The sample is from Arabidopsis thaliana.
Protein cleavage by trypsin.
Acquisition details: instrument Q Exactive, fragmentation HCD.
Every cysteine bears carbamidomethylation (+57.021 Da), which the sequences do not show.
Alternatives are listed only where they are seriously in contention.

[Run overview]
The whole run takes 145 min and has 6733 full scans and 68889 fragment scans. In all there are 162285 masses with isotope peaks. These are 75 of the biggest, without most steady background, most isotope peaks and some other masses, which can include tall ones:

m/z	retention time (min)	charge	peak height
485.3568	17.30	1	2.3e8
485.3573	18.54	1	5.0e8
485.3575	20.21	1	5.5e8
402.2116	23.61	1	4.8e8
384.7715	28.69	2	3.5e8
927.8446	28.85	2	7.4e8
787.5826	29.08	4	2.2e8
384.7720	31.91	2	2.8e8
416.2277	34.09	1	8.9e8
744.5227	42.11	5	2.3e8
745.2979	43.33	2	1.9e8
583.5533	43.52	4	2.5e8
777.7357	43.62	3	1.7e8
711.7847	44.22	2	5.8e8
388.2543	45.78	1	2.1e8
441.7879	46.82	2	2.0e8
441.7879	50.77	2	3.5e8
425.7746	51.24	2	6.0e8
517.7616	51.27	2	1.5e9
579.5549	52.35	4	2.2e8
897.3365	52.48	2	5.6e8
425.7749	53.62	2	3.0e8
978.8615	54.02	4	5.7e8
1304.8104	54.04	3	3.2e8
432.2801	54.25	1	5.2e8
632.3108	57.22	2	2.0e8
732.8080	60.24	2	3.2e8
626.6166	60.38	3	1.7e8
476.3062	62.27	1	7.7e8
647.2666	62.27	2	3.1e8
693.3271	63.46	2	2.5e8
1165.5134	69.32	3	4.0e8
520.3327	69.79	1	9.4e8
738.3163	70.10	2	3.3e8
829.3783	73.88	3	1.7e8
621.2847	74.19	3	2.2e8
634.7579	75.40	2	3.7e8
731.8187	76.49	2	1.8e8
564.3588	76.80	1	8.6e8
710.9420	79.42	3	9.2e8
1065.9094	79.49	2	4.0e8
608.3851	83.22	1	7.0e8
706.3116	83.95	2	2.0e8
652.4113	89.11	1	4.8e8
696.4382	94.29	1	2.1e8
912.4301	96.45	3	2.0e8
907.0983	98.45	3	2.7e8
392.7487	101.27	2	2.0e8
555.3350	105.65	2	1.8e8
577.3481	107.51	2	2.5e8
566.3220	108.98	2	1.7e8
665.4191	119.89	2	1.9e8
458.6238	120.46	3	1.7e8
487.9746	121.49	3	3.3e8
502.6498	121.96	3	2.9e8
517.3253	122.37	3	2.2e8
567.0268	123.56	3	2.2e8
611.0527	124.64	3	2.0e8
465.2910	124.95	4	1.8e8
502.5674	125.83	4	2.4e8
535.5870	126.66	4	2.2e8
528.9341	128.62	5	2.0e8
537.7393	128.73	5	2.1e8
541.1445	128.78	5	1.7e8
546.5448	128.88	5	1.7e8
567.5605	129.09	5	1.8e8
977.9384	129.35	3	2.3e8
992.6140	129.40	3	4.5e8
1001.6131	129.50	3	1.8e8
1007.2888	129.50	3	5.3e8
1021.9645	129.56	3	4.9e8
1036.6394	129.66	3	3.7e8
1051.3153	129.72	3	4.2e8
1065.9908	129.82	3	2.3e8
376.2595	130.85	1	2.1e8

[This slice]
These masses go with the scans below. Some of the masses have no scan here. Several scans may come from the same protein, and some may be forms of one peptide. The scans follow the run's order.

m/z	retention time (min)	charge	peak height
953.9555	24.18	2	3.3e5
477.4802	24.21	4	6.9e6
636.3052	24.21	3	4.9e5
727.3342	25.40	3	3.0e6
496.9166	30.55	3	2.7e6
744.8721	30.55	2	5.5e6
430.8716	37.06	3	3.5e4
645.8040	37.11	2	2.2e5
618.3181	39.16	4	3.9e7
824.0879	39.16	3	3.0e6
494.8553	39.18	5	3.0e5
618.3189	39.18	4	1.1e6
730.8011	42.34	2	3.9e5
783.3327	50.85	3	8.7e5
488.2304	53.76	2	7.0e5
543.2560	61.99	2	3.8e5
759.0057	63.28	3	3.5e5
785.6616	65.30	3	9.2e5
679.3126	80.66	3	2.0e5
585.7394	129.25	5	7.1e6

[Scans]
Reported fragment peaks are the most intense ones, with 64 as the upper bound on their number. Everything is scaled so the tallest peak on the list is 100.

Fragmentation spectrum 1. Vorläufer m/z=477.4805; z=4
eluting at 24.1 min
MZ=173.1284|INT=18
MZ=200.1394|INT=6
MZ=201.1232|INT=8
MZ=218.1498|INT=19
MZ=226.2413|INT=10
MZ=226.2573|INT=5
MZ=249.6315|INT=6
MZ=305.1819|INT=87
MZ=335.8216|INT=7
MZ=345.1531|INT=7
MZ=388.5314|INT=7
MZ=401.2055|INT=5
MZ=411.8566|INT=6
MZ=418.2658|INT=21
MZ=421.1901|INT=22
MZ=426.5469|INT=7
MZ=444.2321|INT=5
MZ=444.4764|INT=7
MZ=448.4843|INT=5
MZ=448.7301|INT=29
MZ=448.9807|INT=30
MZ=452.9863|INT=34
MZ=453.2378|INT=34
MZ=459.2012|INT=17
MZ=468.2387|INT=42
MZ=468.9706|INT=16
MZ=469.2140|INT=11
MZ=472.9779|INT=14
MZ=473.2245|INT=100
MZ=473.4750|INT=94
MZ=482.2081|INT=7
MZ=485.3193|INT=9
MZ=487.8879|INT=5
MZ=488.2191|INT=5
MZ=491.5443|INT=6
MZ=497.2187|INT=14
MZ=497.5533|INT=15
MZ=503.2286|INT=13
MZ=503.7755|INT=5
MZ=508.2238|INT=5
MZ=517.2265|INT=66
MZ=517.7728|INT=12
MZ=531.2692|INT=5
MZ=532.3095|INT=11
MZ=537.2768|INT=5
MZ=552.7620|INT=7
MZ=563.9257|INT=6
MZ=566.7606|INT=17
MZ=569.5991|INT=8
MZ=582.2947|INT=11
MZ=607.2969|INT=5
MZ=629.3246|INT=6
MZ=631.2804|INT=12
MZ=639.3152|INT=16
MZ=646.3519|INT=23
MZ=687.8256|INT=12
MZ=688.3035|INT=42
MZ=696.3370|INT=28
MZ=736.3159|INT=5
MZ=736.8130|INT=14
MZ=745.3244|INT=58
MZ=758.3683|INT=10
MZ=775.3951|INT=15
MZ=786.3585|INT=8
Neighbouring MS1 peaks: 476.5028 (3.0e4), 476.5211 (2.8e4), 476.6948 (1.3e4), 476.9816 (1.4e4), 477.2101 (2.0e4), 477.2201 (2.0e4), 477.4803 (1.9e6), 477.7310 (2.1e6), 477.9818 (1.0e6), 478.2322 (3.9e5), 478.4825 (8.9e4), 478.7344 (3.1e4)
Marked peaks:
* 218.1498 = y2 +AK
* 305.1819 = y3 +S
* 418.2658 = y4 +L
* 532.3095 = y5 +N
* 646.3519 = y6 +N
* 775.3951 = y7 +E
* 569.5991 = y14^3+
* 607.2969 = y15^3+ +L
* 201.1232 = b2 +SL
* 485.3193 = b4 +RK
* 517.2265 = b8^2+
* 345.1531 = b8^3+
* 566.7606 = b9^2+ +V
* 631.2804 = b10^2+ +E
* 421.1901 = b10^3+
* 688.3035 = b11^2+ +N
* 459.2012 = b11^3+
* 745.3244 = b12^2+ +N
* 497.2187 = b12^3+
* 563.9257 = b14^3+ +LS
* 200.1394 = y2-H2O
* 629.3246 = y6-NH3
* 758.3683 = y7-NH3
* 468.2387 = b8-H3PO4^2+
* 508.2238 = b8-H2O^2+
* 517.7728 = b9-H3PO4^2+
* 582.2947 = b10-H3PO4^2+
* 639.3152 = b11-H3PO4^2+
* 696.3370 = b12-H3PO4^2+
* 736.3159 = b12-H2O^2+
* 736.8130 = b12-NH3^2+
* 173.1284 = a2
* 452.9863 = prec-H3PO4^4+
* 472.9779 = prec-H2O^4+
* 473.2245 = prec-NH3^4+
* 453.2378 = prec-H3PO4^4+ M+1
* 473.4750 = prec-NH3^4+ M+1
* 497.5533 = b12^3+ M+1
Possible identities:
  SLRKS(+79.97)EDHVENNLSAK: 90%
  S(+79.97)LRKSEDHVENNLSAK: 10%

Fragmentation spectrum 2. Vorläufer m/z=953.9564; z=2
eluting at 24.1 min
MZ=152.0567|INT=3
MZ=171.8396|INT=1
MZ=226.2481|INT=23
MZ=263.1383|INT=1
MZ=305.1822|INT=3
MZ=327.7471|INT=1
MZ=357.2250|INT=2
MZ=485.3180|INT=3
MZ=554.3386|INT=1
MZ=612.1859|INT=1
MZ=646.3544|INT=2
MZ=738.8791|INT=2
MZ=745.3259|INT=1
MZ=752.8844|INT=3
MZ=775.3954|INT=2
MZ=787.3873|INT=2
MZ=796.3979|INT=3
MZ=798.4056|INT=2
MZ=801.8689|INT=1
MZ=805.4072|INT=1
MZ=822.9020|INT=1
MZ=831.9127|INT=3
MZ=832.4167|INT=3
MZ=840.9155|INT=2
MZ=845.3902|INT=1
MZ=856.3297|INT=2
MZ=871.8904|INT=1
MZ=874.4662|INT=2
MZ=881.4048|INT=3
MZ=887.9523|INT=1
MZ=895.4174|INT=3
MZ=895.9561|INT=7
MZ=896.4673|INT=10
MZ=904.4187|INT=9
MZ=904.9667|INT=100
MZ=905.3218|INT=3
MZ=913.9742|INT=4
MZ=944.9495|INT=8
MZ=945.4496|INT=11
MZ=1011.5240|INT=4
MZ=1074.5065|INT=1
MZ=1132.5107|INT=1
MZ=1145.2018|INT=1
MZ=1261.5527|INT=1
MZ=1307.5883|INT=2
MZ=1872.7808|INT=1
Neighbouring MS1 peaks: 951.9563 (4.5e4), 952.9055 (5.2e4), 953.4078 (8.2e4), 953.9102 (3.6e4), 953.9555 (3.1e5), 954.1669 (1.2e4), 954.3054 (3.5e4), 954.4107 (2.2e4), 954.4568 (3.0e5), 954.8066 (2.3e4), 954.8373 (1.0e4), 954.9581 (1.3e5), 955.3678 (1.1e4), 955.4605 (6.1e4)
The same neutral mass as scan 1, at another charge and at about the same time. Shared peaks include that scan's b4, b12^2+, y3, y6 and y7.
Marked peaks:
* 305.1822 = y3 +SAK
* 646.3544 = y6 +NNL
* 775.3954 = y7 +E
* 874.4662 = y8 +V
* 1011.5240 = y9 +H
* 357.2250 = b3 +SLR
* 485.3180 = b4 +K
* 1132.5107 = b9
* 1261.5527 = b10 +E
* 745.3259 = b12^2+ +NN
* 801.8689 = b13^2+ +L
* 845.3902 = b14^2+ +S
* 554.3386 = b5-H3PO4
* 798.4056 = b7-H3PO4
* 752.8844 = b13-H3PO4^2+
* 796.3979 = b14-H3PO4^2+
* 831.9127 = b15-H3PO4^2+
* 871.8904 = b15-H2O^2+
* 904.9667 = prec-H3PO4^2+
* 944.9495 = prec-H2O^2+
* 945.4496 = prec-NH3^2+
* 832.4167 = b15-H3PO4^2+ M+1
Possible identities:
  SLRKS(+79.97)EDHVENNLSAK: 99%

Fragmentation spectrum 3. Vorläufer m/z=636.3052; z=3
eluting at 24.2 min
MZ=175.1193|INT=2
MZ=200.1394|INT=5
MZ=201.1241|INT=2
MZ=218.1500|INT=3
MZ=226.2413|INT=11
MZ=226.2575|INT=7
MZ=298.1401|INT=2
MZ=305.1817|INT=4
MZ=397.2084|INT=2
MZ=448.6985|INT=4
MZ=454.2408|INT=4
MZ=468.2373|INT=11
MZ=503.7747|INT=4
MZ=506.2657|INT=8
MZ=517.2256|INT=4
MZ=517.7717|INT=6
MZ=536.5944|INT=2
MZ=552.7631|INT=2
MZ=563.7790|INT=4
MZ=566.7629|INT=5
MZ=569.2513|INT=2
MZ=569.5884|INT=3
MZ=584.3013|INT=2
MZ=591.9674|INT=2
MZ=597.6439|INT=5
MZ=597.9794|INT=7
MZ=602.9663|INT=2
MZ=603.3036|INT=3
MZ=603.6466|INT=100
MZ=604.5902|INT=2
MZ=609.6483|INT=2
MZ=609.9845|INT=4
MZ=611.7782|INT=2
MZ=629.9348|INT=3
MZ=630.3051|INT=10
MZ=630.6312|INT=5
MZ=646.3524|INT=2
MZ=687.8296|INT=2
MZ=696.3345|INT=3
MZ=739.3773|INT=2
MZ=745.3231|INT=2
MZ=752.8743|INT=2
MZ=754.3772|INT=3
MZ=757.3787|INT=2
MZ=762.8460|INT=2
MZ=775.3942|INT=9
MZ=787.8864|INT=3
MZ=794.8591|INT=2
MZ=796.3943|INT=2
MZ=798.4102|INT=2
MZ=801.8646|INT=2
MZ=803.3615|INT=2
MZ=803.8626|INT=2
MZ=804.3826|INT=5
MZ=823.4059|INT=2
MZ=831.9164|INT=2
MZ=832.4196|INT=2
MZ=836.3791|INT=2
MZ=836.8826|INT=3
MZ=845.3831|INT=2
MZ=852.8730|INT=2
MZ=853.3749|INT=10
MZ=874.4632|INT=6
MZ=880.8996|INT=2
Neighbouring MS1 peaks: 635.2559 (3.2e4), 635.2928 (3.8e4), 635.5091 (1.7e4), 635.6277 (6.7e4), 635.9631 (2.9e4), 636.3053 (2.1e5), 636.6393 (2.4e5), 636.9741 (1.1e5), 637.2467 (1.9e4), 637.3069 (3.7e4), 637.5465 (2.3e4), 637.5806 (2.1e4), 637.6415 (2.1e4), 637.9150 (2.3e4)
Same neutral mass as scan 1, in a different charge state and at about the same time. Recurring here: that scan's b2, b8^2+, b9^2+, b12^2+, y2, y3, y6 and y7.
Marked peaks:
* 218.1500 = y2 +AK
* 305.1817 = y3 +S
* 646.3524 = y6 +NNL
* 775.3942 = y7 +E
* 874.4632 = y8 +V
* 506.2657 = y9^2+ +H
* 563.7790 = y10^2+ +D
* 201.1241 = b2 +SL
* 448.6985 = b7^2+
* 517.2256 = b8^2+ +H
* 566.7629 = b9^2+ +V
* 745.3231 = b12^2+ +ENN
* 801.8646 = b13^2+ +L
* 845.3831 = b14^2+ +S
* 880.8996 = b15^2+ +A
* 200.1394 = y2-H2O
* 757.3787 = y7-H2O
* 798.4102 = b7-H3PO4
* 468.2373 = b8-H3PO4^2+
* 517.7717 = b9-H3PO4^2+
* 696.3345 = b12-H3PO4^2+
* 752.8743 = b13-H3PO4^2+
* 796.3943 = b14-H3PO4^2+
* 836.3791 = b14-H2O^2+
* 831.9164 = b15-H3PO4^2+
* 603.6466 = prec-H3PO4^3+
* 630.3051 = prec-H2O^3+
* 630.6312 = prec-NH3^3+
* 832.4196 = b15-H3PO4^2+ M+1
* 836.8826 = b14-H2O^2+ M+1
Possible identities:
  SLRKS(+79.97)EDHVENNLSAK: 80%
  S(+79.97)LRKSEDHVENNLSAK: 20%

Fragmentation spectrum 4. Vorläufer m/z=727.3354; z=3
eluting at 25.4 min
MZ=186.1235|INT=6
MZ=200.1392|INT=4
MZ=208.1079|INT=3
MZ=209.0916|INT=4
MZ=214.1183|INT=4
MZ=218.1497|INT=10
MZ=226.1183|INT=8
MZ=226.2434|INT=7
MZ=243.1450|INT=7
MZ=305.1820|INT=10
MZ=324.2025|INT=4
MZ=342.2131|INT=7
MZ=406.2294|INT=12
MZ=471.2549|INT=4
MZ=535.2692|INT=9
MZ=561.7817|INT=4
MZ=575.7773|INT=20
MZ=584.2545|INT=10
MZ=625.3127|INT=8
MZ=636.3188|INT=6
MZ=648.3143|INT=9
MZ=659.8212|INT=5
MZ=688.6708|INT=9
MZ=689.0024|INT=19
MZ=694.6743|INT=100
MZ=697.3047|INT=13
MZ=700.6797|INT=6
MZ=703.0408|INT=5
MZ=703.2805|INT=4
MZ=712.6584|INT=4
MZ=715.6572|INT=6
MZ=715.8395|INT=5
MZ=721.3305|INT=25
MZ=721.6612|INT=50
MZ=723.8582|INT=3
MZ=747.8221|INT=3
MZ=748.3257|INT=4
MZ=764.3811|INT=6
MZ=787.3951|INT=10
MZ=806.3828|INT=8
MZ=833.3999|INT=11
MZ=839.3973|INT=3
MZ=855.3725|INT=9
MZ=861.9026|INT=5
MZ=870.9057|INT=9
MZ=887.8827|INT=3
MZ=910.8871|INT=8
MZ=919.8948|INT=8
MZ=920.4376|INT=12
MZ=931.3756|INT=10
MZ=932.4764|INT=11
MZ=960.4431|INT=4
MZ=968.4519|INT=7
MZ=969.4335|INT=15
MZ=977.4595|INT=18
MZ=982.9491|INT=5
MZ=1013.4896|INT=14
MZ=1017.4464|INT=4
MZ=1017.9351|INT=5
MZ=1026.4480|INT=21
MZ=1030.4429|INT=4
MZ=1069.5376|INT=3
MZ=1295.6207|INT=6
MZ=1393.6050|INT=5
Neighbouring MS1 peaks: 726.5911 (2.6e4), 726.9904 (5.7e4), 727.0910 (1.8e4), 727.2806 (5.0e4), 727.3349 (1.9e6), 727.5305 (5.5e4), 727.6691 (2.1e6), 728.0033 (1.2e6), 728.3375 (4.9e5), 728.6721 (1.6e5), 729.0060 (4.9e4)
Marked peaks:
* 218.1497 = y2 +AK
* 305.1820 = y3 +S
* 406.2294 = y4 +T
* 535.2692 = y5 +E
* 636.3188 = y6 +T
* 764.3811 = y7 +Q
* 931.3756 = y8 +S(+79.97)
* 1030.4429 = y9 +V
* 584.2545 = y10^2+ +H
* 1393.6050 = y12 +PE
* 697.3047 = y12^2+
* 747.8221 = y13^2+ +T
* 855.3725 = y15^2+ +TN
* 919.8948 = y16^2+ +E
* 969.4335 = y17^2+ +V
* 1026.4480 = y18^2+ +N
* 243.1450 = b2 +KN
* 342.2131 = b3 +V
* 471.2549 = b4 +E
* 787.3951 = b7 +TNT
* 1013.4896 = b9 +PE
* 575.7773 = b10^2+ +H
* 625.3127 = b11^2+ +V
* 887.8827 = b15^2+
* 1017.4464 = b18^2+ +TSA
* 200.1392 = y2-H2O
* 833.3999 = y8-H3PO4
* 932.4764 = y9-H3PO4
* 1295.6207 = y12-H3PO4
* 648.3143 = y12-H3PO4^2+
* 806.3828 = y15-H3PO4^2+
* 870.9057 = y16-H3PO4^2+
* 910.8871 = y16-H2O^2+
* 920.4376 = y17-H3PO4^2+
* 977.4595 = y18-H3PO4^2+
* 1017.9351 = y18-NH3^2+
* 226.1183 = b2-NH3
* 324.2025 = b3-H2O
* 659.8212 = b12-H3PO4^2+
* 723.8582 = b13-H3PO4^2+
* 968.4519 = b18-H3PO4^2+
* 694.6743 = prec-H3PO4^3+
* 721.3305 = prec-H2O^3+
* 721.6612 = prec-NH3^3+
* 186.1235 = int(NV-CO)
* 214.1183 = int(NV)
* 748.3257 = y13^2+ M+1
Possible identities:
  KNVETNTPEHVS(+79.97)QTETSAK: 99%

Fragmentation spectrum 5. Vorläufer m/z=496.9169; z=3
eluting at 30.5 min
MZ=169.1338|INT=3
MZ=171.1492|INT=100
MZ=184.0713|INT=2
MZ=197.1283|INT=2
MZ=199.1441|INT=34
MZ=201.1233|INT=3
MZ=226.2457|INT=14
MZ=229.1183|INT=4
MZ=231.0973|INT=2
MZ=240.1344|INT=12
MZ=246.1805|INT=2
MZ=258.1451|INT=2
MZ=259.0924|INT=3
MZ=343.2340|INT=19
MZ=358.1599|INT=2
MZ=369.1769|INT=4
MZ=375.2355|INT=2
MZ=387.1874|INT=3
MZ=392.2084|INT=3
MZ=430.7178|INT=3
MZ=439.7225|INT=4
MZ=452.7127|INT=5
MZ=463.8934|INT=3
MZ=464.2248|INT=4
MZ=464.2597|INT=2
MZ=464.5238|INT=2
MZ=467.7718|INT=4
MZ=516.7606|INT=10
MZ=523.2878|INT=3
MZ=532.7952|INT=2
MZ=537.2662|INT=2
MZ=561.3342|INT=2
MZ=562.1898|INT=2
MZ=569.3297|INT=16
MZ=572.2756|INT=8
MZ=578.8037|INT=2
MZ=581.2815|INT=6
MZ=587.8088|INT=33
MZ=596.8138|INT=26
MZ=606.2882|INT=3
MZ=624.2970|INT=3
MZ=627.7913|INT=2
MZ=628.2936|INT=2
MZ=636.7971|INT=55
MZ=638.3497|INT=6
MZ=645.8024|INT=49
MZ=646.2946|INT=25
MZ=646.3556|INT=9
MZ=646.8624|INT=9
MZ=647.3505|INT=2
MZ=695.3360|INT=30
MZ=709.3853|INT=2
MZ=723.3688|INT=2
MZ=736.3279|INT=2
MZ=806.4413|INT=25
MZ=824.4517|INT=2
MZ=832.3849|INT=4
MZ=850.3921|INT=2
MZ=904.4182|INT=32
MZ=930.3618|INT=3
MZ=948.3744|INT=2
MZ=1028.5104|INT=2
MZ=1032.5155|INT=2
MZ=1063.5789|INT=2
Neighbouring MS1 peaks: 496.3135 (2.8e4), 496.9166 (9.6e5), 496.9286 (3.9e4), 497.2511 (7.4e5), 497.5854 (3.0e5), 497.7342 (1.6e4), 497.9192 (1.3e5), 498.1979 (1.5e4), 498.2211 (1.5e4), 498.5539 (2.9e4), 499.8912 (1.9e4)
Marked peaks:
* 246.1805 = y2 +VK
* 343.2340 = y3 +P
* 569.3297 = y5 +PE
* 736.3279 = y6 +S(+79.97)
* 904.4182 = y8 +PA
* 452.7127 = y8^2+
* 1032.5155 = y9 +K
* 516.7606 = y9^2+
* 581.2815 = y10^2+ +E
* 645.8024 = y11^2+ +E
* 695.3360 = y12^2+ +V
* 463.8934 = y12^3+
* 199.1441 = b2 +VV
* 638.3497 = y6-H3PO4
* 709.3853 = y7-H3PO4
* 806.4413 = y8-H3PO4
* 467.7718 = y9-H3PO4^2+
* 1063.5789 = y10-H3PO4
* 572.2756 = y10-H2O^2+
* 596.8138 = y11-H3PO4^2+
* 636.7971 = y11-H2O^2+
* 171.1492 = a2
* 464.2597 = prec-H3PO4^3+
* 169.1338 = int(PV-CO)
* 197.1283 = int(PV)
* 201.1233 = int(VE-CO)
* 229.1183 = int(VE)
* 231.0973 = int(EE-CO)
* 240.1344 = int(EK-H2O)
* 258.1451 = int(EK)
* 259.0924 = int(EE)
* 358.1599 = int(VEE)
* 369.1769 = int(EEK-H2O)
* 387.1874 = int(EEK)
* 562.1898 = int(PAS(+79.97)PE)
* 464.2248 = y12^3+ M+1
Possible identities:
  VVEEKPAS(+79.97)PEPVK: 99%

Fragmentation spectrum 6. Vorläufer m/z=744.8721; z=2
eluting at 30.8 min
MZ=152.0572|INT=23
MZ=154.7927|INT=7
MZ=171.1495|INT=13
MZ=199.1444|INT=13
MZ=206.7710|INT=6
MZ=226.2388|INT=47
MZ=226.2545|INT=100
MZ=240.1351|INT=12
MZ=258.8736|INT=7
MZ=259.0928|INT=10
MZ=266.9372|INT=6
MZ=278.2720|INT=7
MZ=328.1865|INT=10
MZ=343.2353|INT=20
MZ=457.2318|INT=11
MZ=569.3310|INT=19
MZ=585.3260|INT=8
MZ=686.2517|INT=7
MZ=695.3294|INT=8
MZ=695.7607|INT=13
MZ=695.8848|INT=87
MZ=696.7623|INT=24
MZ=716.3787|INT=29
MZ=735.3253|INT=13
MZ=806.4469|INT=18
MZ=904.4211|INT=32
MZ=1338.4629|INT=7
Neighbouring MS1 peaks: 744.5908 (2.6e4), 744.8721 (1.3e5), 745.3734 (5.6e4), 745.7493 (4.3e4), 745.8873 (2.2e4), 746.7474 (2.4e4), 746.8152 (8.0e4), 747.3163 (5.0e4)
Same neutral mass as scan 5, in a different charge state and at about the same time. Recurring here: scan 5's b2, y3, y5 and y8.
Marked peaks:
* 343.2353 = y3 +PVK
* 569.3310 = y5 +PE
* 904.4211 = y8 +PAS(+79.97)
* 199.1444 = b2 +VV
* 328.1865 = b3 +E
* 457.2318 = b4 +E
* 585.3260 = b5 +K
* 806.4469 = y8-H3PO4
* 171.1495 = a2
* 695.8848 = prec-H3PO4^2+
* 259.0928 = int(EE)
Possible identities:
  VVEEKPAS(+79.97)PEPVK: 99%

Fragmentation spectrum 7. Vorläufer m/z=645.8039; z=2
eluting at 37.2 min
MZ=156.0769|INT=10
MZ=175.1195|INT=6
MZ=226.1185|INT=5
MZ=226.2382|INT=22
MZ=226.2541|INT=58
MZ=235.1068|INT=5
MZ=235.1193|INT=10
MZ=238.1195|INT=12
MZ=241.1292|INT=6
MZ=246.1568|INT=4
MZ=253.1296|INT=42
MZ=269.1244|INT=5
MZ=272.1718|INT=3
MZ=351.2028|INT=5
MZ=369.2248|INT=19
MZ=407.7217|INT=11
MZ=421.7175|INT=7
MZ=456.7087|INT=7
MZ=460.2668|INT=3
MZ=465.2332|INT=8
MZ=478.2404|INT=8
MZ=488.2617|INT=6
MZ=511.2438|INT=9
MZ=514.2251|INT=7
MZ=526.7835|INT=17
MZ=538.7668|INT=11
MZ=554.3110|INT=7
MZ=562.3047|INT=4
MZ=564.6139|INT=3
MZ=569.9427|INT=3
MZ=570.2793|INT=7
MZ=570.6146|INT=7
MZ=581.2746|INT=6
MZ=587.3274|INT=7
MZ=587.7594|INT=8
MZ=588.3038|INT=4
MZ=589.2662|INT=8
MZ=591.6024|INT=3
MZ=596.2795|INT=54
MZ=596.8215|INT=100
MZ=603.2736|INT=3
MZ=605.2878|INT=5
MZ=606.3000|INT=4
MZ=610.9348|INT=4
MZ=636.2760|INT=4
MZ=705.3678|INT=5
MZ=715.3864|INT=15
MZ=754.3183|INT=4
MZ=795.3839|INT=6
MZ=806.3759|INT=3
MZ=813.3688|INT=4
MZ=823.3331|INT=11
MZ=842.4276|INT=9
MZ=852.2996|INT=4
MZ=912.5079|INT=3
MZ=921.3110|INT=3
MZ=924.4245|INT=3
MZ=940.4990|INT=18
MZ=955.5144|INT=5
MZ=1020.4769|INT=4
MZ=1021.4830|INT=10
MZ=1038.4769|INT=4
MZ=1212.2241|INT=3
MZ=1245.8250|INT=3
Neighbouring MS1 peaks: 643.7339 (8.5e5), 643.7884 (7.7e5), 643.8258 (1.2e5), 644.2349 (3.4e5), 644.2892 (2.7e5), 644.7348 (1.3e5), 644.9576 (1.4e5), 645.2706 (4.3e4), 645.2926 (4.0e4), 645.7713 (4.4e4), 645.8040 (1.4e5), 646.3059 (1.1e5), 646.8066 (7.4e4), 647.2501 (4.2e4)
Marked peaks:
* 156.0769 = y1 +H
* 253.1296 = y2 +P
* 478.2404 = y4 +PQ
* 606.3000 = y5 +Q
* 705.3678 = y6 +V
* 842.4276 = y7 +H
* 421.7175 = y7^2+
* 955.5144 = y8 +L
* 526.7835 = y9^2+ +P
* 562.3047 = y10^2+ +A
* 813.3688 = b7
* 1038.4769 = b9 +PQ
* 235.1193 = y2-H2O
* 238.1195 = b3-H3PO4
* 351.2028 = b4-H3PO4
* 488.2617 = b5-H3PO4
* 587.3274 = b6-H3PO4
* 715.3864 = b7-H3PO4
* 940.4990 = b9-H3PO4
* 226.1185 = int(QP)
Possible identities:
  S(+79.97)APLHVQPQPH: 99%

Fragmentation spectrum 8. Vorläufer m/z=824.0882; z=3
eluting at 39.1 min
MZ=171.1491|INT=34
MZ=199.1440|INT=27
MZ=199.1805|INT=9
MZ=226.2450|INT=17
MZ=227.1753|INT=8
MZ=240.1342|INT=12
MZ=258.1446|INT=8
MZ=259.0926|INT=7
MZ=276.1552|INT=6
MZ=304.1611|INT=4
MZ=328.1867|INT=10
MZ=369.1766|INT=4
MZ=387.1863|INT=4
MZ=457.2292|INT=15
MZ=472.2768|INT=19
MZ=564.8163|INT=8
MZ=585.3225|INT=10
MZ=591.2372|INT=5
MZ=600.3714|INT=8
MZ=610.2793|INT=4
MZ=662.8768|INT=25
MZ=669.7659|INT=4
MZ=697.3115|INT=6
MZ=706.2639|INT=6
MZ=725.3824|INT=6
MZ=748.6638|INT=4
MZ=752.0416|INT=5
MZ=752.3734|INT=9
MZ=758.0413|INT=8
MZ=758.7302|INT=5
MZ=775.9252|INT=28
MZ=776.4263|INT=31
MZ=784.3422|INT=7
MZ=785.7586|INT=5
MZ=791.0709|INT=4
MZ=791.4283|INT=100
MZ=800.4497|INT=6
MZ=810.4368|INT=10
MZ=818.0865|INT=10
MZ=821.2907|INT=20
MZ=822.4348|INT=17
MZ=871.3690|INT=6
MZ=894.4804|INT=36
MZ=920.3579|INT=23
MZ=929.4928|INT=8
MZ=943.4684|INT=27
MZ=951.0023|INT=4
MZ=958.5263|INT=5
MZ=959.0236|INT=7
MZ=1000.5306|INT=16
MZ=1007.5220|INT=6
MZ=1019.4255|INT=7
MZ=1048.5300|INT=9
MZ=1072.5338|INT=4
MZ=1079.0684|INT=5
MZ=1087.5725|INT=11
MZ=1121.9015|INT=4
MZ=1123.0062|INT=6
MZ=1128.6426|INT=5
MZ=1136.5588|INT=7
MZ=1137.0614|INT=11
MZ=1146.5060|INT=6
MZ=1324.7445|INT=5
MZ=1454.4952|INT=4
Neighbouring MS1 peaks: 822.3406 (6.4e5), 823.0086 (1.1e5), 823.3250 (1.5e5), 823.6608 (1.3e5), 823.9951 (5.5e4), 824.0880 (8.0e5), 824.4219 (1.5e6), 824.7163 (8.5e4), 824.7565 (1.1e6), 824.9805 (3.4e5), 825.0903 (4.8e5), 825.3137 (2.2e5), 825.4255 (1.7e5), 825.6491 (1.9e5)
Compared with scan 6, this peptide measures about 981.51 Da heavier. Shared peaks include that scan's b2, b3, b4 and b5. Moved by the same mass: scan 6's y3 to 1324.7445 (y12 here).
Marked peaks:
* 276.1552 = y2 +EK
* 472.2768 = y4 +PV
* 600.3714 = y5 +K
* 800.4497 = y7 +AE
* 929.4928 = y8 +E
* 1000.5306 = y9 +A
* 564.8163 = y10^2+ +K
* 1324.7445 = y12 +PV
* 662.8768 = y12^2+
* 775.9252 = y14^2+ +PE
* 943.4684 = y17^2+ +PAS(+79.97)
* 1007.5220 = y18^2+ +K
* 1136.5588 = y20^2+ +EE
* 758.0413 = y20^3+
* 199.1440 = b2 +VV
* 328.1867 = b3 +E
* 457.2292 = b4 +E
* 585.3225 = b5 +K
* 1146.5060 = b10
* 258.1446 = y2-H2O
* 810.4368 = y15-H3PO4^2+
* 894.4804 = y17-H3PO4^2+
* 958.5263 = y18-H3PO4^2+
* 1087.5725 = y20-H3PO4^2+
* 822.4348 = b8-H3PO4
* 951.0023 = b18-H3PO4^2+
* 171.1491 = a2
* 791.4283 = prec-H3PO4^3+
* 818.0865 = prec-H2O^3+
* 259.0926 = int(EE)
* 369.1766 = int(EEK-H2O)
* 387.1863 = int(EEK)
* 776.4263 = y14^2+ M+1
* 959.0236 = y18-H3PO4^2+ M+1
* 1137.0614 = y20^2+ M+1
Possible identities:
  VVEEKPAS(+79.97)PEPVKAEAEKPVEK: 99%

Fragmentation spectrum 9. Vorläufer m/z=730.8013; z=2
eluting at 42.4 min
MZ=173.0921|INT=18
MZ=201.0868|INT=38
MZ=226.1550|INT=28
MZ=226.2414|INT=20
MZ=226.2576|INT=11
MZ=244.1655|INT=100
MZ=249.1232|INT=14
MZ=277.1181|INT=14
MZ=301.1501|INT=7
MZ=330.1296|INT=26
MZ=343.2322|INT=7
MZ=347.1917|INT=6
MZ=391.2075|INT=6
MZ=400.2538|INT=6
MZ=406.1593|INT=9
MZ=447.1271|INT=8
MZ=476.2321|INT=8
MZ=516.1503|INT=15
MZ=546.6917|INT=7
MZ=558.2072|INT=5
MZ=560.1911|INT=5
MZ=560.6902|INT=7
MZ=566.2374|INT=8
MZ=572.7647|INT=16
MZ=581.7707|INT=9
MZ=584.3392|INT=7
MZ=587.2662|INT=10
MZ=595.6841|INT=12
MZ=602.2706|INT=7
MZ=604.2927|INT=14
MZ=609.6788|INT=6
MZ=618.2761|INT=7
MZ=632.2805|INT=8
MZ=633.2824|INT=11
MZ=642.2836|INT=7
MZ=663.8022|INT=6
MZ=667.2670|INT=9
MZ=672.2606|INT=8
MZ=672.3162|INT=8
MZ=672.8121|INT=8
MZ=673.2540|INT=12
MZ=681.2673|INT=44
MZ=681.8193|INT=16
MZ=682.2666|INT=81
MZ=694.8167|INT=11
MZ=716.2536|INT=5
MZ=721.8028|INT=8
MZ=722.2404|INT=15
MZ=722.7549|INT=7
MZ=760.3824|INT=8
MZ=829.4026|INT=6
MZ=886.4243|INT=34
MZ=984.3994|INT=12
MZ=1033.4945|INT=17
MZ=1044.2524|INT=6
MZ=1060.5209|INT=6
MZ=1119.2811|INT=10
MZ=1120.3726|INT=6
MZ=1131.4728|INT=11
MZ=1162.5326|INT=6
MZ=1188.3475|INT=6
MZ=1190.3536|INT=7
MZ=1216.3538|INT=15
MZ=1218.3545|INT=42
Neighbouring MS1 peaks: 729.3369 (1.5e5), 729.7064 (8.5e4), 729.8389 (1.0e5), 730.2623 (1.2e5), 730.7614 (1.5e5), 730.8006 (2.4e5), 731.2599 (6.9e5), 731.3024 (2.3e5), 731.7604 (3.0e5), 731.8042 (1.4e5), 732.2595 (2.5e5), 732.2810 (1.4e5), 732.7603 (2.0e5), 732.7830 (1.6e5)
Marked peaks:
* 347.1917 = y3 +AEK
* 476.2321 = y4 +E
* 604.2927 = y5 +Q
* 760.3824 = y7 +GV
* 984.3994 = y9 +GS(+79.97)
* 1131.4728 = y10 +F
* 566.2374 = y10^2+
* 201.0868 = b2 +AE
* 330.1296 = b3 +E
* 587.2662 = y5-NH3
* 829.4026 = y8-H3PO4
* 886.4243 = y9-H3PO4
* 1033.4945 = y10-H3PO4
* 1162.5326 = y11-H3PO4
* 581.7707 = y11-H3PO4^2+
* 173.0921 = a2
* 406.1593 = int(EEF)
Possible identities:
  AEEFGS(+79.97)GVQEAEK: 99%

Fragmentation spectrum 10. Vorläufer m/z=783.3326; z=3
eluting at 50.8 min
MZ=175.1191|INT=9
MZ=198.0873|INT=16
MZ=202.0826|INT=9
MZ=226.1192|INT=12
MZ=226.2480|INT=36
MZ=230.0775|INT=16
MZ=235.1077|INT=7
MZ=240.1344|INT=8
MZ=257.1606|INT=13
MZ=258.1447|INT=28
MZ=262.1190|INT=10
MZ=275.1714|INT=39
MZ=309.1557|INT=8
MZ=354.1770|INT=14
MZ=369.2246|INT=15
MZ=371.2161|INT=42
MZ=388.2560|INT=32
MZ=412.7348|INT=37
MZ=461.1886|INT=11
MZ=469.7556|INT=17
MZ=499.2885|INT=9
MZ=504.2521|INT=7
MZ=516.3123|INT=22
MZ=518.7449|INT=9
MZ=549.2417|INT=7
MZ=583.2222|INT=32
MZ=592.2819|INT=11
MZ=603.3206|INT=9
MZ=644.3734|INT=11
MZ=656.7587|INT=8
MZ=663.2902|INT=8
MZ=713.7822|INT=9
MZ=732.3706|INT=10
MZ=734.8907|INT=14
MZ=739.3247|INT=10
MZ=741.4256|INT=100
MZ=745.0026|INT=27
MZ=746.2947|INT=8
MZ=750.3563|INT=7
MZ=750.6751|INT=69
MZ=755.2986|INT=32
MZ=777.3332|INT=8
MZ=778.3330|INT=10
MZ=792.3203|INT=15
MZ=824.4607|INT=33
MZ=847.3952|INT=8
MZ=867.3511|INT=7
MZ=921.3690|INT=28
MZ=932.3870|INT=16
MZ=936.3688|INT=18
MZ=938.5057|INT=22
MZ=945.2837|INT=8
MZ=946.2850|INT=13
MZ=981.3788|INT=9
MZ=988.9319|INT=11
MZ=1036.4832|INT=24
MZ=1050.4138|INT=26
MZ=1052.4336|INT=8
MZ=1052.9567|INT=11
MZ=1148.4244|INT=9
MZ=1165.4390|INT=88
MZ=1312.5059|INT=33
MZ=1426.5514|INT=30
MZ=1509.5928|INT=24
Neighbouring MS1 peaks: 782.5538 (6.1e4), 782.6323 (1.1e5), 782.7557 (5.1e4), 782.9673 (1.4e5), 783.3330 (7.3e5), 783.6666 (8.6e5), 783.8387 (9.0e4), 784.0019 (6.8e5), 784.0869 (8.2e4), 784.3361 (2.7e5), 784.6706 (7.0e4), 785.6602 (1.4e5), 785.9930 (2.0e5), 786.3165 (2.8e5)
Marked peaks:
* 275.1714 = y2 +QK
* 388.2560 = y3 +L
* 516.3123 = y4 +Q
* 644.3734 = y5 +Q
* 741.4256 = y6 +P
* 371.2161 = y6^2+
* 1036.4832 = y8 +NT(+79.97)
* 518.7449 = y8^2+
* 592.2819 = y9^2+ +F
* 230.0775 = b2 +ND
* 549.2417 = b4 +YR
* 663.2902 = b5 +N
* 792.3203 = b6 +E
* 921.3690 = b7 +E
* 461.1886 = b7^2+
* 1050.4138 = b8 +E
* 1165.4390 = b9 +D
* 583.2222 = b9^2+
* 1312.5059 = b10 +F
* 656.7587 = b10^2+
* 1426.5514 = b11 +N
* 713.7822 = b11^2+
* 257.1606 = y2-H2O
* 258.1447 = y2-NH3
* 499.2885 = y4-NH3
* 824.4607 = y7-H3PO4
* 412.7348 = y7-H3PO4^2+
* 938.5057 = y8-H3PO4
* 469.7556 = y8-H3PO4^2+
* 1509.5928 = b12-H3PO4
* 755.2986 = b12-H3PO4^2+
* 202.0826 = a2
* 750.6751 = prec-H3PO4^3+
* 777.3332 = prec-H2O^3+
* 226.1192 = int(PQ)
* 262.1190 = int(FN)
* 354.1770 = int(PQQ)
Possible identities:
  NDYRNEEEDFNT(+79.97)PQQLQK: 99%

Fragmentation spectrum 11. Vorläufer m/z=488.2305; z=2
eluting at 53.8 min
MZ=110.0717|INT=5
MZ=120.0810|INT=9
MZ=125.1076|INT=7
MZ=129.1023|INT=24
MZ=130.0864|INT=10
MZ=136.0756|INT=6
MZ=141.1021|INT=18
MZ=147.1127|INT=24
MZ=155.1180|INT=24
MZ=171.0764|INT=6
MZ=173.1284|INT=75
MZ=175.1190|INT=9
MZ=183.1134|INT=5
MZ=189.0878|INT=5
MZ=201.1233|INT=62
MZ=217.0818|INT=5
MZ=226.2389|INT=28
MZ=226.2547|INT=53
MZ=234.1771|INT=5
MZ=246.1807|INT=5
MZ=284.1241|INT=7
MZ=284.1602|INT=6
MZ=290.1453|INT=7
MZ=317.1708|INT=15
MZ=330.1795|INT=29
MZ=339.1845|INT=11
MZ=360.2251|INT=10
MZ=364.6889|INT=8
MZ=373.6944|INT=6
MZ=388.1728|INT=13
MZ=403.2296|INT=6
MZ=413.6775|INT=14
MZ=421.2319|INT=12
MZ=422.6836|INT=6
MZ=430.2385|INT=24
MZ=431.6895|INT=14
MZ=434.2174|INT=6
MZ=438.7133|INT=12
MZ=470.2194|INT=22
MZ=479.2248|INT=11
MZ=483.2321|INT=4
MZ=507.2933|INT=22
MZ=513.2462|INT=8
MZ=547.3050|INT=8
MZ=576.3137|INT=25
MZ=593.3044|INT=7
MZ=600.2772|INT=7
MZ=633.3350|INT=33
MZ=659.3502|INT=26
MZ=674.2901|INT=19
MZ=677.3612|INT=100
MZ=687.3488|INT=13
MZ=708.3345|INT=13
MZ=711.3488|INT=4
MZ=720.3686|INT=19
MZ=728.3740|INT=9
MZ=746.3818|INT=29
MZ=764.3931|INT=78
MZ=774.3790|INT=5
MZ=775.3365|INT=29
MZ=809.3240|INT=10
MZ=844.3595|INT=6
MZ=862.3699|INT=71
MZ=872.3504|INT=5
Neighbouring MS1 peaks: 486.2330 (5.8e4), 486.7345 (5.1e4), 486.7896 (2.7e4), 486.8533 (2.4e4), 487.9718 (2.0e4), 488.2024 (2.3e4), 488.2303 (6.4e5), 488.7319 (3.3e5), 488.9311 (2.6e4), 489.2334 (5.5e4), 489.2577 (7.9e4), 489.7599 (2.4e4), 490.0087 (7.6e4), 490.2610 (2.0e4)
Marked peaks:
* 147.1127 = y1 +K
* 246.1807 = y2 +V
* 360.2251 = y3 +N
* 507.2933 = y4 +F
* 674.2901 = y5 +S(+79.97)
* 775.3365 = y6 +T
* 388.1728 = y6^2+
* 862.3699 = y7 +S
* 431.6895 = y7^2+
* 201.1233 = b2 +LS
* 129.1023 = y1-H2O
* 130.0864 = y1-NH3
* 576.3137 = y5-H3PO4
* 677.3612 = y6-H3PO4
* 339.1845 = y6-H3PO4^2+
* 764.3931 = y7-H3PO4
* 844.3595 = y7-H2O
* 422.6836 = y7-H2O^2+
* 183.1134 = b2-H2O
* 284.1602 = b3-H2O
* 173.1284 = a2
* 479.2248 = prec-H2O^2+
* 171.0764 = int(ST-H2O)
* 189.0878 = int(ST)
* 120.0810 = Imm-F
Possible identities:
  LSTS(+79.97)FNVK: 99%

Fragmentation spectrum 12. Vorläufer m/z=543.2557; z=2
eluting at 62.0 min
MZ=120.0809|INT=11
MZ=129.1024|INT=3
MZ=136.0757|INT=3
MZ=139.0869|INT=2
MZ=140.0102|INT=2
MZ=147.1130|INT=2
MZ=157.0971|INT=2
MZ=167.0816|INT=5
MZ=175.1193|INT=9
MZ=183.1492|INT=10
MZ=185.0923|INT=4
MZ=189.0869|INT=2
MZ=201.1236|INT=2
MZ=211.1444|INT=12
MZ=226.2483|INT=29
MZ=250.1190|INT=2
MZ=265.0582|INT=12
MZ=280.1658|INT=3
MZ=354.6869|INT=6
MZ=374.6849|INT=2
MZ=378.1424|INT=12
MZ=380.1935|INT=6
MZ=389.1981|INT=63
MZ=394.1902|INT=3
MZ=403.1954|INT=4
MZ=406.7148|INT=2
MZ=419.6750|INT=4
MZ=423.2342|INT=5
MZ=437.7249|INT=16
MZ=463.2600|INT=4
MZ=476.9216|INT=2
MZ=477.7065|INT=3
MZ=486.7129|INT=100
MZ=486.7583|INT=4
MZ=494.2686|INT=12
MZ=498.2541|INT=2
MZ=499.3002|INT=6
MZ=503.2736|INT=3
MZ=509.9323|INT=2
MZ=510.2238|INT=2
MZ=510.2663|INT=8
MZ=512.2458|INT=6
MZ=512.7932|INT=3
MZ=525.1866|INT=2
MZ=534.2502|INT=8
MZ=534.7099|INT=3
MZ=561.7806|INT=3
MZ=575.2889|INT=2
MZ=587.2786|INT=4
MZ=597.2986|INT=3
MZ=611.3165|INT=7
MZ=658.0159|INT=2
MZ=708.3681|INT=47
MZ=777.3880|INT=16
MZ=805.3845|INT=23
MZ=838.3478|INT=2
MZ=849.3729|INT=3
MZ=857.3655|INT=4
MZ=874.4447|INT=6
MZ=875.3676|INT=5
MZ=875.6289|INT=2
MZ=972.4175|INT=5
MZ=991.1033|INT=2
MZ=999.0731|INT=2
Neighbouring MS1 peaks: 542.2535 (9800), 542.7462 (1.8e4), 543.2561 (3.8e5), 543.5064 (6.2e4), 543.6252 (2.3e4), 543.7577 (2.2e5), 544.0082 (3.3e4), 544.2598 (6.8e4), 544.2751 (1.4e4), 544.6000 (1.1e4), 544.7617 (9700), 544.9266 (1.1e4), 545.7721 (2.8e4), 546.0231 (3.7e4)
Marked peaks:
* 175.1193 = y1 +R
* 423.2342 = y3 +TF
* 510.2663 = y4 +S
* 611.3165 = y5 +T
* 708.3681 = y6 +P
* 354.6869 = y6^2+
* 875.3676 = y7 +S(+79.97)
* 972.4175 = y8 +P
* 486.7129 = y8^2+
* 211.1444 = b2 +LP
* 378.1424 = b3 +S(+79.97)
* 777.3880 = y7-H3PO4
* 389.1981 = y7-H3PO4^2+
* 874.4447 = y8-H3PO4
* 437.7249 = y8-H3PO4^2+
* 477.7065 = y8-H2O^2+
* 280.1658 = b3-H3PO4
* 183.1492 = a2
* 494.2686 = prec-H3PO4^2+
* 534.2502 = prec-H2O^2+
* 189.0869 = int(TS)
* 265.0582 = int(PS(+79.97))
* 120.0809 = Imm-F
Possible identities:
  LPS(+79.97)PTSTFR: 99%

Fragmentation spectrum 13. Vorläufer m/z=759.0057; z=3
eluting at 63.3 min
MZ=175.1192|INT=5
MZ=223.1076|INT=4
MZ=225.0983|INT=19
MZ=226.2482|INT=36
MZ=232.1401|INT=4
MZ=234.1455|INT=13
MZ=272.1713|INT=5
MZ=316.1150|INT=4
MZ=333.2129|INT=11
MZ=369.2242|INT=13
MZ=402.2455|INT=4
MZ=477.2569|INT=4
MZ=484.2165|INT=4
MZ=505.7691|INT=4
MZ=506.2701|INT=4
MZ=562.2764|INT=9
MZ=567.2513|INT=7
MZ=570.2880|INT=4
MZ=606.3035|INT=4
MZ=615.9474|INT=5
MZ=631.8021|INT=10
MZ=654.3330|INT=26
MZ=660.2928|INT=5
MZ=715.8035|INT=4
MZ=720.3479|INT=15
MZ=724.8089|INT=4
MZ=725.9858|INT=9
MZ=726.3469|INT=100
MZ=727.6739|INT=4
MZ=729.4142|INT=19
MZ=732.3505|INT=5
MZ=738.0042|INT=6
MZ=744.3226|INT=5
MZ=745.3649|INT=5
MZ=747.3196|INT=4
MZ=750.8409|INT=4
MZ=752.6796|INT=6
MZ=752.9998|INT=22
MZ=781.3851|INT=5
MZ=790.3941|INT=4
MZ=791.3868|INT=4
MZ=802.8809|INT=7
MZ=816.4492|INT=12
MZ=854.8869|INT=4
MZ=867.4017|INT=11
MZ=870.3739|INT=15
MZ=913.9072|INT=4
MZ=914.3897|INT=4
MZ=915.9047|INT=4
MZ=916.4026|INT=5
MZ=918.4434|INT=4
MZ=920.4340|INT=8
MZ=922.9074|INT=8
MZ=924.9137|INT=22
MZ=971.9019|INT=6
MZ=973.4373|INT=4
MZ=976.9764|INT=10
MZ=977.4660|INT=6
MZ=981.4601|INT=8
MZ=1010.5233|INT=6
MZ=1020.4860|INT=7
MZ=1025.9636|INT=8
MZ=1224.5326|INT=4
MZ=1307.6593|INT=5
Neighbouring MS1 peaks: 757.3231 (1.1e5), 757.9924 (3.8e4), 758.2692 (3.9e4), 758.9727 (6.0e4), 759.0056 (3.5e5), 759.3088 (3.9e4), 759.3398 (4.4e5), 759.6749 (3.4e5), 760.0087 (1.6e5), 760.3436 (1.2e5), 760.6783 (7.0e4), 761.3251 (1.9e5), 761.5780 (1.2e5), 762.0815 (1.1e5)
Marked peaks:
* 234.1455 = y2 +SK
* 333.2129 = y3 +V
* 729.4142 = y7
* 816.4492 = y8 +S
* 477.2569 = y9^2+ +H
* 1010.5233 = y10 +G
* 505.7691 = y10^2+
* 570.2880 = y11^2+ +E
* 1307.6593 = y13 +PA
* 654.3330 = y13^2+
* 854.8869 = y16^2+ +SFS(+79.97)
* 1025.9636 = y19^2+ +IND
* 225.0983 = b2 +HS
* 567.2513 = b5 +IND
* 914.3897 = b17^2+
* 971.9019 = b18^2+ +D
* 920.4340 = y18-H3PO4^2+
* 976.9764 = y19-H3PO4^2+
* 1020.4860 = y20-H3PO4^2+
* 870.3739 = b8-H3PO4
* 484.2165 = b9-H3PO4^2+
* 1224.5326 = b12-H3PO4
* 724.8089 = b14-H3PO4^2+
* 922.9074 = b18-H3PO4^2+
* 726.3469 = prec-H3PO4^3+
* 752.9998 = prec-H2O^3+
* 506.2701 = y10^2+ M+1
Possible identities:
  HSINDSFS(+79.97)PAEGHSPALDVSK: 85%
  HSINDS(+79.97)FSPAEGHSPALDVSK: 15%

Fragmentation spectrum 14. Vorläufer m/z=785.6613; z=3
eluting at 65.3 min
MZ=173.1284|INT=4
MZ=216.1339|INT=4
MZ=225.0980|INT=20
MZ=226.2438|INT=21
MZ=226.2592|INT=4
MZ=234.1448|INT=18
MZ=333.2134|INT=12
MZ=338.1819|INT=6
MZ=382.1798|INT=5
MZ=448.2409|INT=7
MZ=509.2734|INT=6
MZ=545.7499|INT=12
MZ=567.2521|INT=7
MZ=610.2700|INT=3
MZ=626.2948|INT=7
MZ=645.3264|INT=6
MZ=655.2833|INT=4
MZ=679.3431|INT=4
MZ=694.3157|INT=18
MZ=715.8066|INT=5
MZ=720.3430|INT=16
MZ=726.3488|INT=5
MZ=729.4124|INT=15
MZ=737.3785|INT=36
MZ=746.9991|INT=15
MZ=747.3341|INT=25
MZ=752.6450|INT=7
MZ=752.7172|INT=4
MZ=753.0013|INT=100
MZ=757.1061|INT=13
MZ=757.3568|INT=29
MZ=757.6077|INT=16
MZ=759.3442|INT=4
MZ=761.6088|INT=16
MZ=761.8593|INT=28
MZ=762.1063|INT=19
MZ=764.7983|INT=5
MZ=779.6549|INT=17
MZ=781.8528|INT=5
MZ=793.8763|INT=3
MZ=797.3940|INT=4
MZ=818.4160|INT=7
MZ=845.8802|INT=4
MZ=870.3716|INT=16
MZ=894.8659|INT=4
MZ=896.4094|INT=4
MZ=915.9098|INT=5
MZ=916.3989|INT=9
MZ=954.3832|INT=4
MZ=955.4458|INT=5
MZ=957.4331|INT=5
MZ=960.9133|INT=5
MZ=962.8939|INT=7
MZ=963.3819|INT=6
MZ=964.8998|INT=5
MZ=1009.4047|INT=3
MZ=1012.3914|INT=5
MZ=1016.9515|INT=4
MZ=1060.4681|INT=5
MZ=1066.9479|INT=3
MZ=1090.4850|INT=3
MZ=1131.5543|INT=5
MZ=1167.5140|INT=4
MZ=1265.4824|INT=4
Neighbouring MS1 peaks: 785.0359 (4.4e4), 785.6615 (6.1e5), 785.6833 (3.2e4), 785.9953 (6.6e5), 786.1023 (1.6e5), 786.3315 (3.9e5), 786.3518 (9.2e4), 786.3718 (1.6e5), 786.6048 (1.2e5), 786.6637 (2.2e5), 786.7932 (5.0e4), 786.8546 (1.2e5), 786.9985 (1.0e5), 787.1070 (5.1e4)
Relative to scan 13, the neutral mass is about 79.97 Da heavier. Recurring here: scan 13's b2, b5, y2, y3 and y7. Moved by the same mass, divided by the ion's charge: that scan's y8 to 896.4094, y10 to 1090.4850, y10^2+ to 545.7499, y11^2+ to 610.2700, y13^2+ to 694.3157.
Marked peaks:
* 234.1448 = y2 +SK
* 333.2134 = y3 +V
* 448.2409 = y4 +D
* 729.4124 = y7 +PAL
* 896.4094 = y8 +S(+79.97)
* 1090.4850 = y10 +GH
* 545.7499 = y10^2+
* 610.2700 = y11^2+ +E
* 694.3157 = y13^2+ +PA
* 894.8659 = y16^2+ +SFS(+79.97)
* 1009.4047 = y18^2+ +ND
* 225.0980 = b2 +HS
* 338.1819 = b3 +I
* 567.2521 = b5 +ND
* 1265.4824 = b11
* 216.1339 = y2-H2O
* 645.3264 = y13-H3PO4^2+
* 845.8802 = y16-H3PO4^2+
* 1016.9515 = y19-H3PO4^2+
* 1060.4681 = y20-H3PO4^2+
* 870.3716 = b8-H3PO4
* 1167.5140 = b11-H3PO4
* 764.7983 = b14-H3PO4^2+
* 962.8939 = b18-H3PO4^2+
* 753.0013 = prec-H3PO4^3+
* 779.6549 = prec-H2O^3+
Possible identities:
  HSINDSFS(+79.97)PAEGHS(+79.97)PALDVSK: 85%
  HSINDS(+79.97)FSPAEGHS(+79.97)PALDVSK: 15%

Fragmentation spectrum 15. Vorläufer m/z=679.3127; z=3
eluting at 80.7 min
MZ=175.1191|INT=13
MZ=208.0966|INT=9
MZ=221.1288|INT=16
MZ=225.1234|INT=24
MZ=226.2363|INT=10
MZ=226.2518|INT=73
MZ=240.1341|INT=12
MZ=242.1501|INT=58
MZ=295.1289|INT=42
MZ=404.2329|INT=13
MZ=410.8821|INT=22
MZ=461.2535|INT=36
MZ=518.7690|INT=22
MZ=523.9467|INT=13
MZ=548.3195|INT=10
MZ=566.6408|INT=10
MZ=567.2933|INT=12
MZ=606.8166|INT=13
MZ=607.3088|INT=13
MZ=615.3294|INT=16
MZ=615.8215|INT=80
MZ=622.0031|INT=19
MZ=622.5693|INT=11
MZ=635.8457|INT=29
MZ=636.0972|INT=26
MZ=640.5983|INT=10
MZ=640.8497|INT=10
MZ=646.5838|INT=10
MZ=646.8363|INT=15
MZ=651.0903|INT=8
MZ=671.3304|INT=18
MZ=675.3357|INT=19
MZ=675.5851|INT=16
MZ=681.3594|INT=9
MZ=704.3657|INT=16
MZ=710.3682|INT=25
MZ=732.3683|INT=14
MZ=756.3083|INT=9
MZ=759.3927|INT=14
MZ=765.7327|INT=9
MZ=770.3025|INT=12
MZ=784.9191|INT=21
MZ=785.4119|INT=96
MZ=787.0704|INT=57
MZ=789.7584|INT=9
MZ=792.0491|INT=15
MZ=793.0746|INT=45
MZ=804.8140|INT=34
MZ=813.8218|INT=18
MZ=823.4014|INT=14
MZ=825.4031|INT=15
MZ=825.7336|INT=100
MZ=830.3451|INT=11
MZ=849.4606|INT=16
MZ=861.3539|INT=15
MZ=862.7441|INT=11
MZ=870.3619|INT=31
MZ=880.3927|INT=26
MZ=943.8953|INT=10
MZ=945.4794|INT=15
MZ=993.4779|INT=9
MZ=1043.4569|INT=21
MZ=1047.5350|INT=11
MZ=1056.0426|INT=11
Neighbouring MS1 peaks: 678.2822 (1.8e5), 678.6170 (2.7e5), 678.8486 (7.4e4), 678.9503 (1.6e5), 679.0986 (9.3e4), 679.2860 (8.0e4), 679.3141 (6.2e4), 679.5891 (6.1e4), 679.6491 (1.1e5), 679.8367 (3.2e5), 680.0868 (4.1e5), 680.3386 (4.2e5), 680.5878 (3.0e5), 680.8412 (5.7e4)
Marked peaks:
* 175.1191 = y1 +R
* 548.3195 = y4 +PLY
* 830.3451 = y6 +DS(+79.97)
* 1043.4569 = y9 +GGV
* 880.3927 = b8
* 993.4779 = b9 +I
* 732.3683 = y6-H3PO4
* 945.4794 = y9-H3PO4
Possible identities:
  FNHPDPTAIGGVDS(+79.97)PLYR: 90%

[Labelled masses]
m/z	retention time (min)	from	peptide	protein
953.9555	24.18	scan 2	SLRKS(+79.97)EDHVENNLSAK	RAF24
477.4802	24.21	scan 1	SLRKS(+79.97)EDHVENNLSAK (site uncertain)	RAF24
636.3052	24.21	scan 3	SLRKS(+79.97)EDHVENNLSAK (site uncertain)	RAF24
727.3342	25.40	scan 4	KNVETNTPEHVS(+79.97)QTETSAK	RAF24
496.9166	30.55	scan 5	VVEEKPAS(+79.97)PEPVK	At5g35200
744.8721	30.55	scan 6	VVEEKPAS(+79.97)PEPVK	At5g35200
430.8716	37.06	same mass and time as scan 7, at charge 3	S(+79.97)APLHVQPQPH	RAF24
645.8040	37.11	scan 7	S(+79.97)APLHVQPQPH	RAF24
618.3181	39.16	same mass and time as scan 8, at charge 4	VVEEKPAS(+79.97)PEPVKAEAEKPVEK	At5g35200
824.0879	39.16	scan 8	VVEEKPAS(+79.97)PEPVKAEAEKPVEK	At5g35200
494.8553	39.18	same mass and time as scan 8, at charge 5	VVEEKPAS(+79.97)PEPVKAEAEKPVEK	At5g35200
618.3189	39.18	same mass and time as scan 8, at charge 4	VVEEKPAS(+79.97)PEPVKAEAEKPVEK	At5g35200
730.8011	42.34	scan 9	AEEFGS(+79.97)GVQEAEK	At3g08680
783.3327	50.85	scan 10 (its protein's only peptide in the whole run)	NDYRNEEEDFNT(+79.97)PQQLQK	hypothetical protein (A0A7G2EPU5) (rests on one peptide)
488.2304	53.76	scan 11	LSTS(+79.97)FNVK	DMR6
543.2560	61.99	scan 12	LPS(+79.97)PTSTFR	PHD finger family protein / SWIB complex BAF60b domain-containing protein / GYF domain-containing protein (Q94JX1)
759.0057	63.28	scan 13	HSINDSFS(+79.97)PAEGHSPALDVSK (site uncertain)	PHD finger family protein / SWIB complex BAF60b domain-containing protein / GYF domain-containing protein (Q94JX1)
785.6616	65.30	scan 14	HSINDSFS(+79.97)PAEGHS(+79.97)PALDVSK (site uncertain)	PHD finger family protein / SWIB complex BAF60b domain-containing protein / GYF domain-containing protein (Q94JX1)
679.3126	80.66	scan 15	FNHPDPTAIGGVDS(+79.97)PLYR	At5g63260
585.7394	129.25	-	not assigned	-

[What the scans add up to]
- Scans 1, 2, 3, 4 and 7: 3 peptides of RAF-like serine/threonine-protein kinase 24 (RAF24, O64768). These scans cover residues 411-421, 551-566 and 766-784 of its 1257 residues.
- Scans 5, 6 and 8: 2 peptides of Putative clathrin assembly protein At5g35200 (At5g35200, Q9LHS0). These scans cover residues 335-356 of its 544 residues.
- Scans 12, 13 and 14: 2 peptides of PHD finger family protein / SWIB complex BAF60b domain-containing protein / GYF domain-containing protein (At2g18090, Q94JX1). These scans cover residues 765-773 and 782-802 of its 824 residues.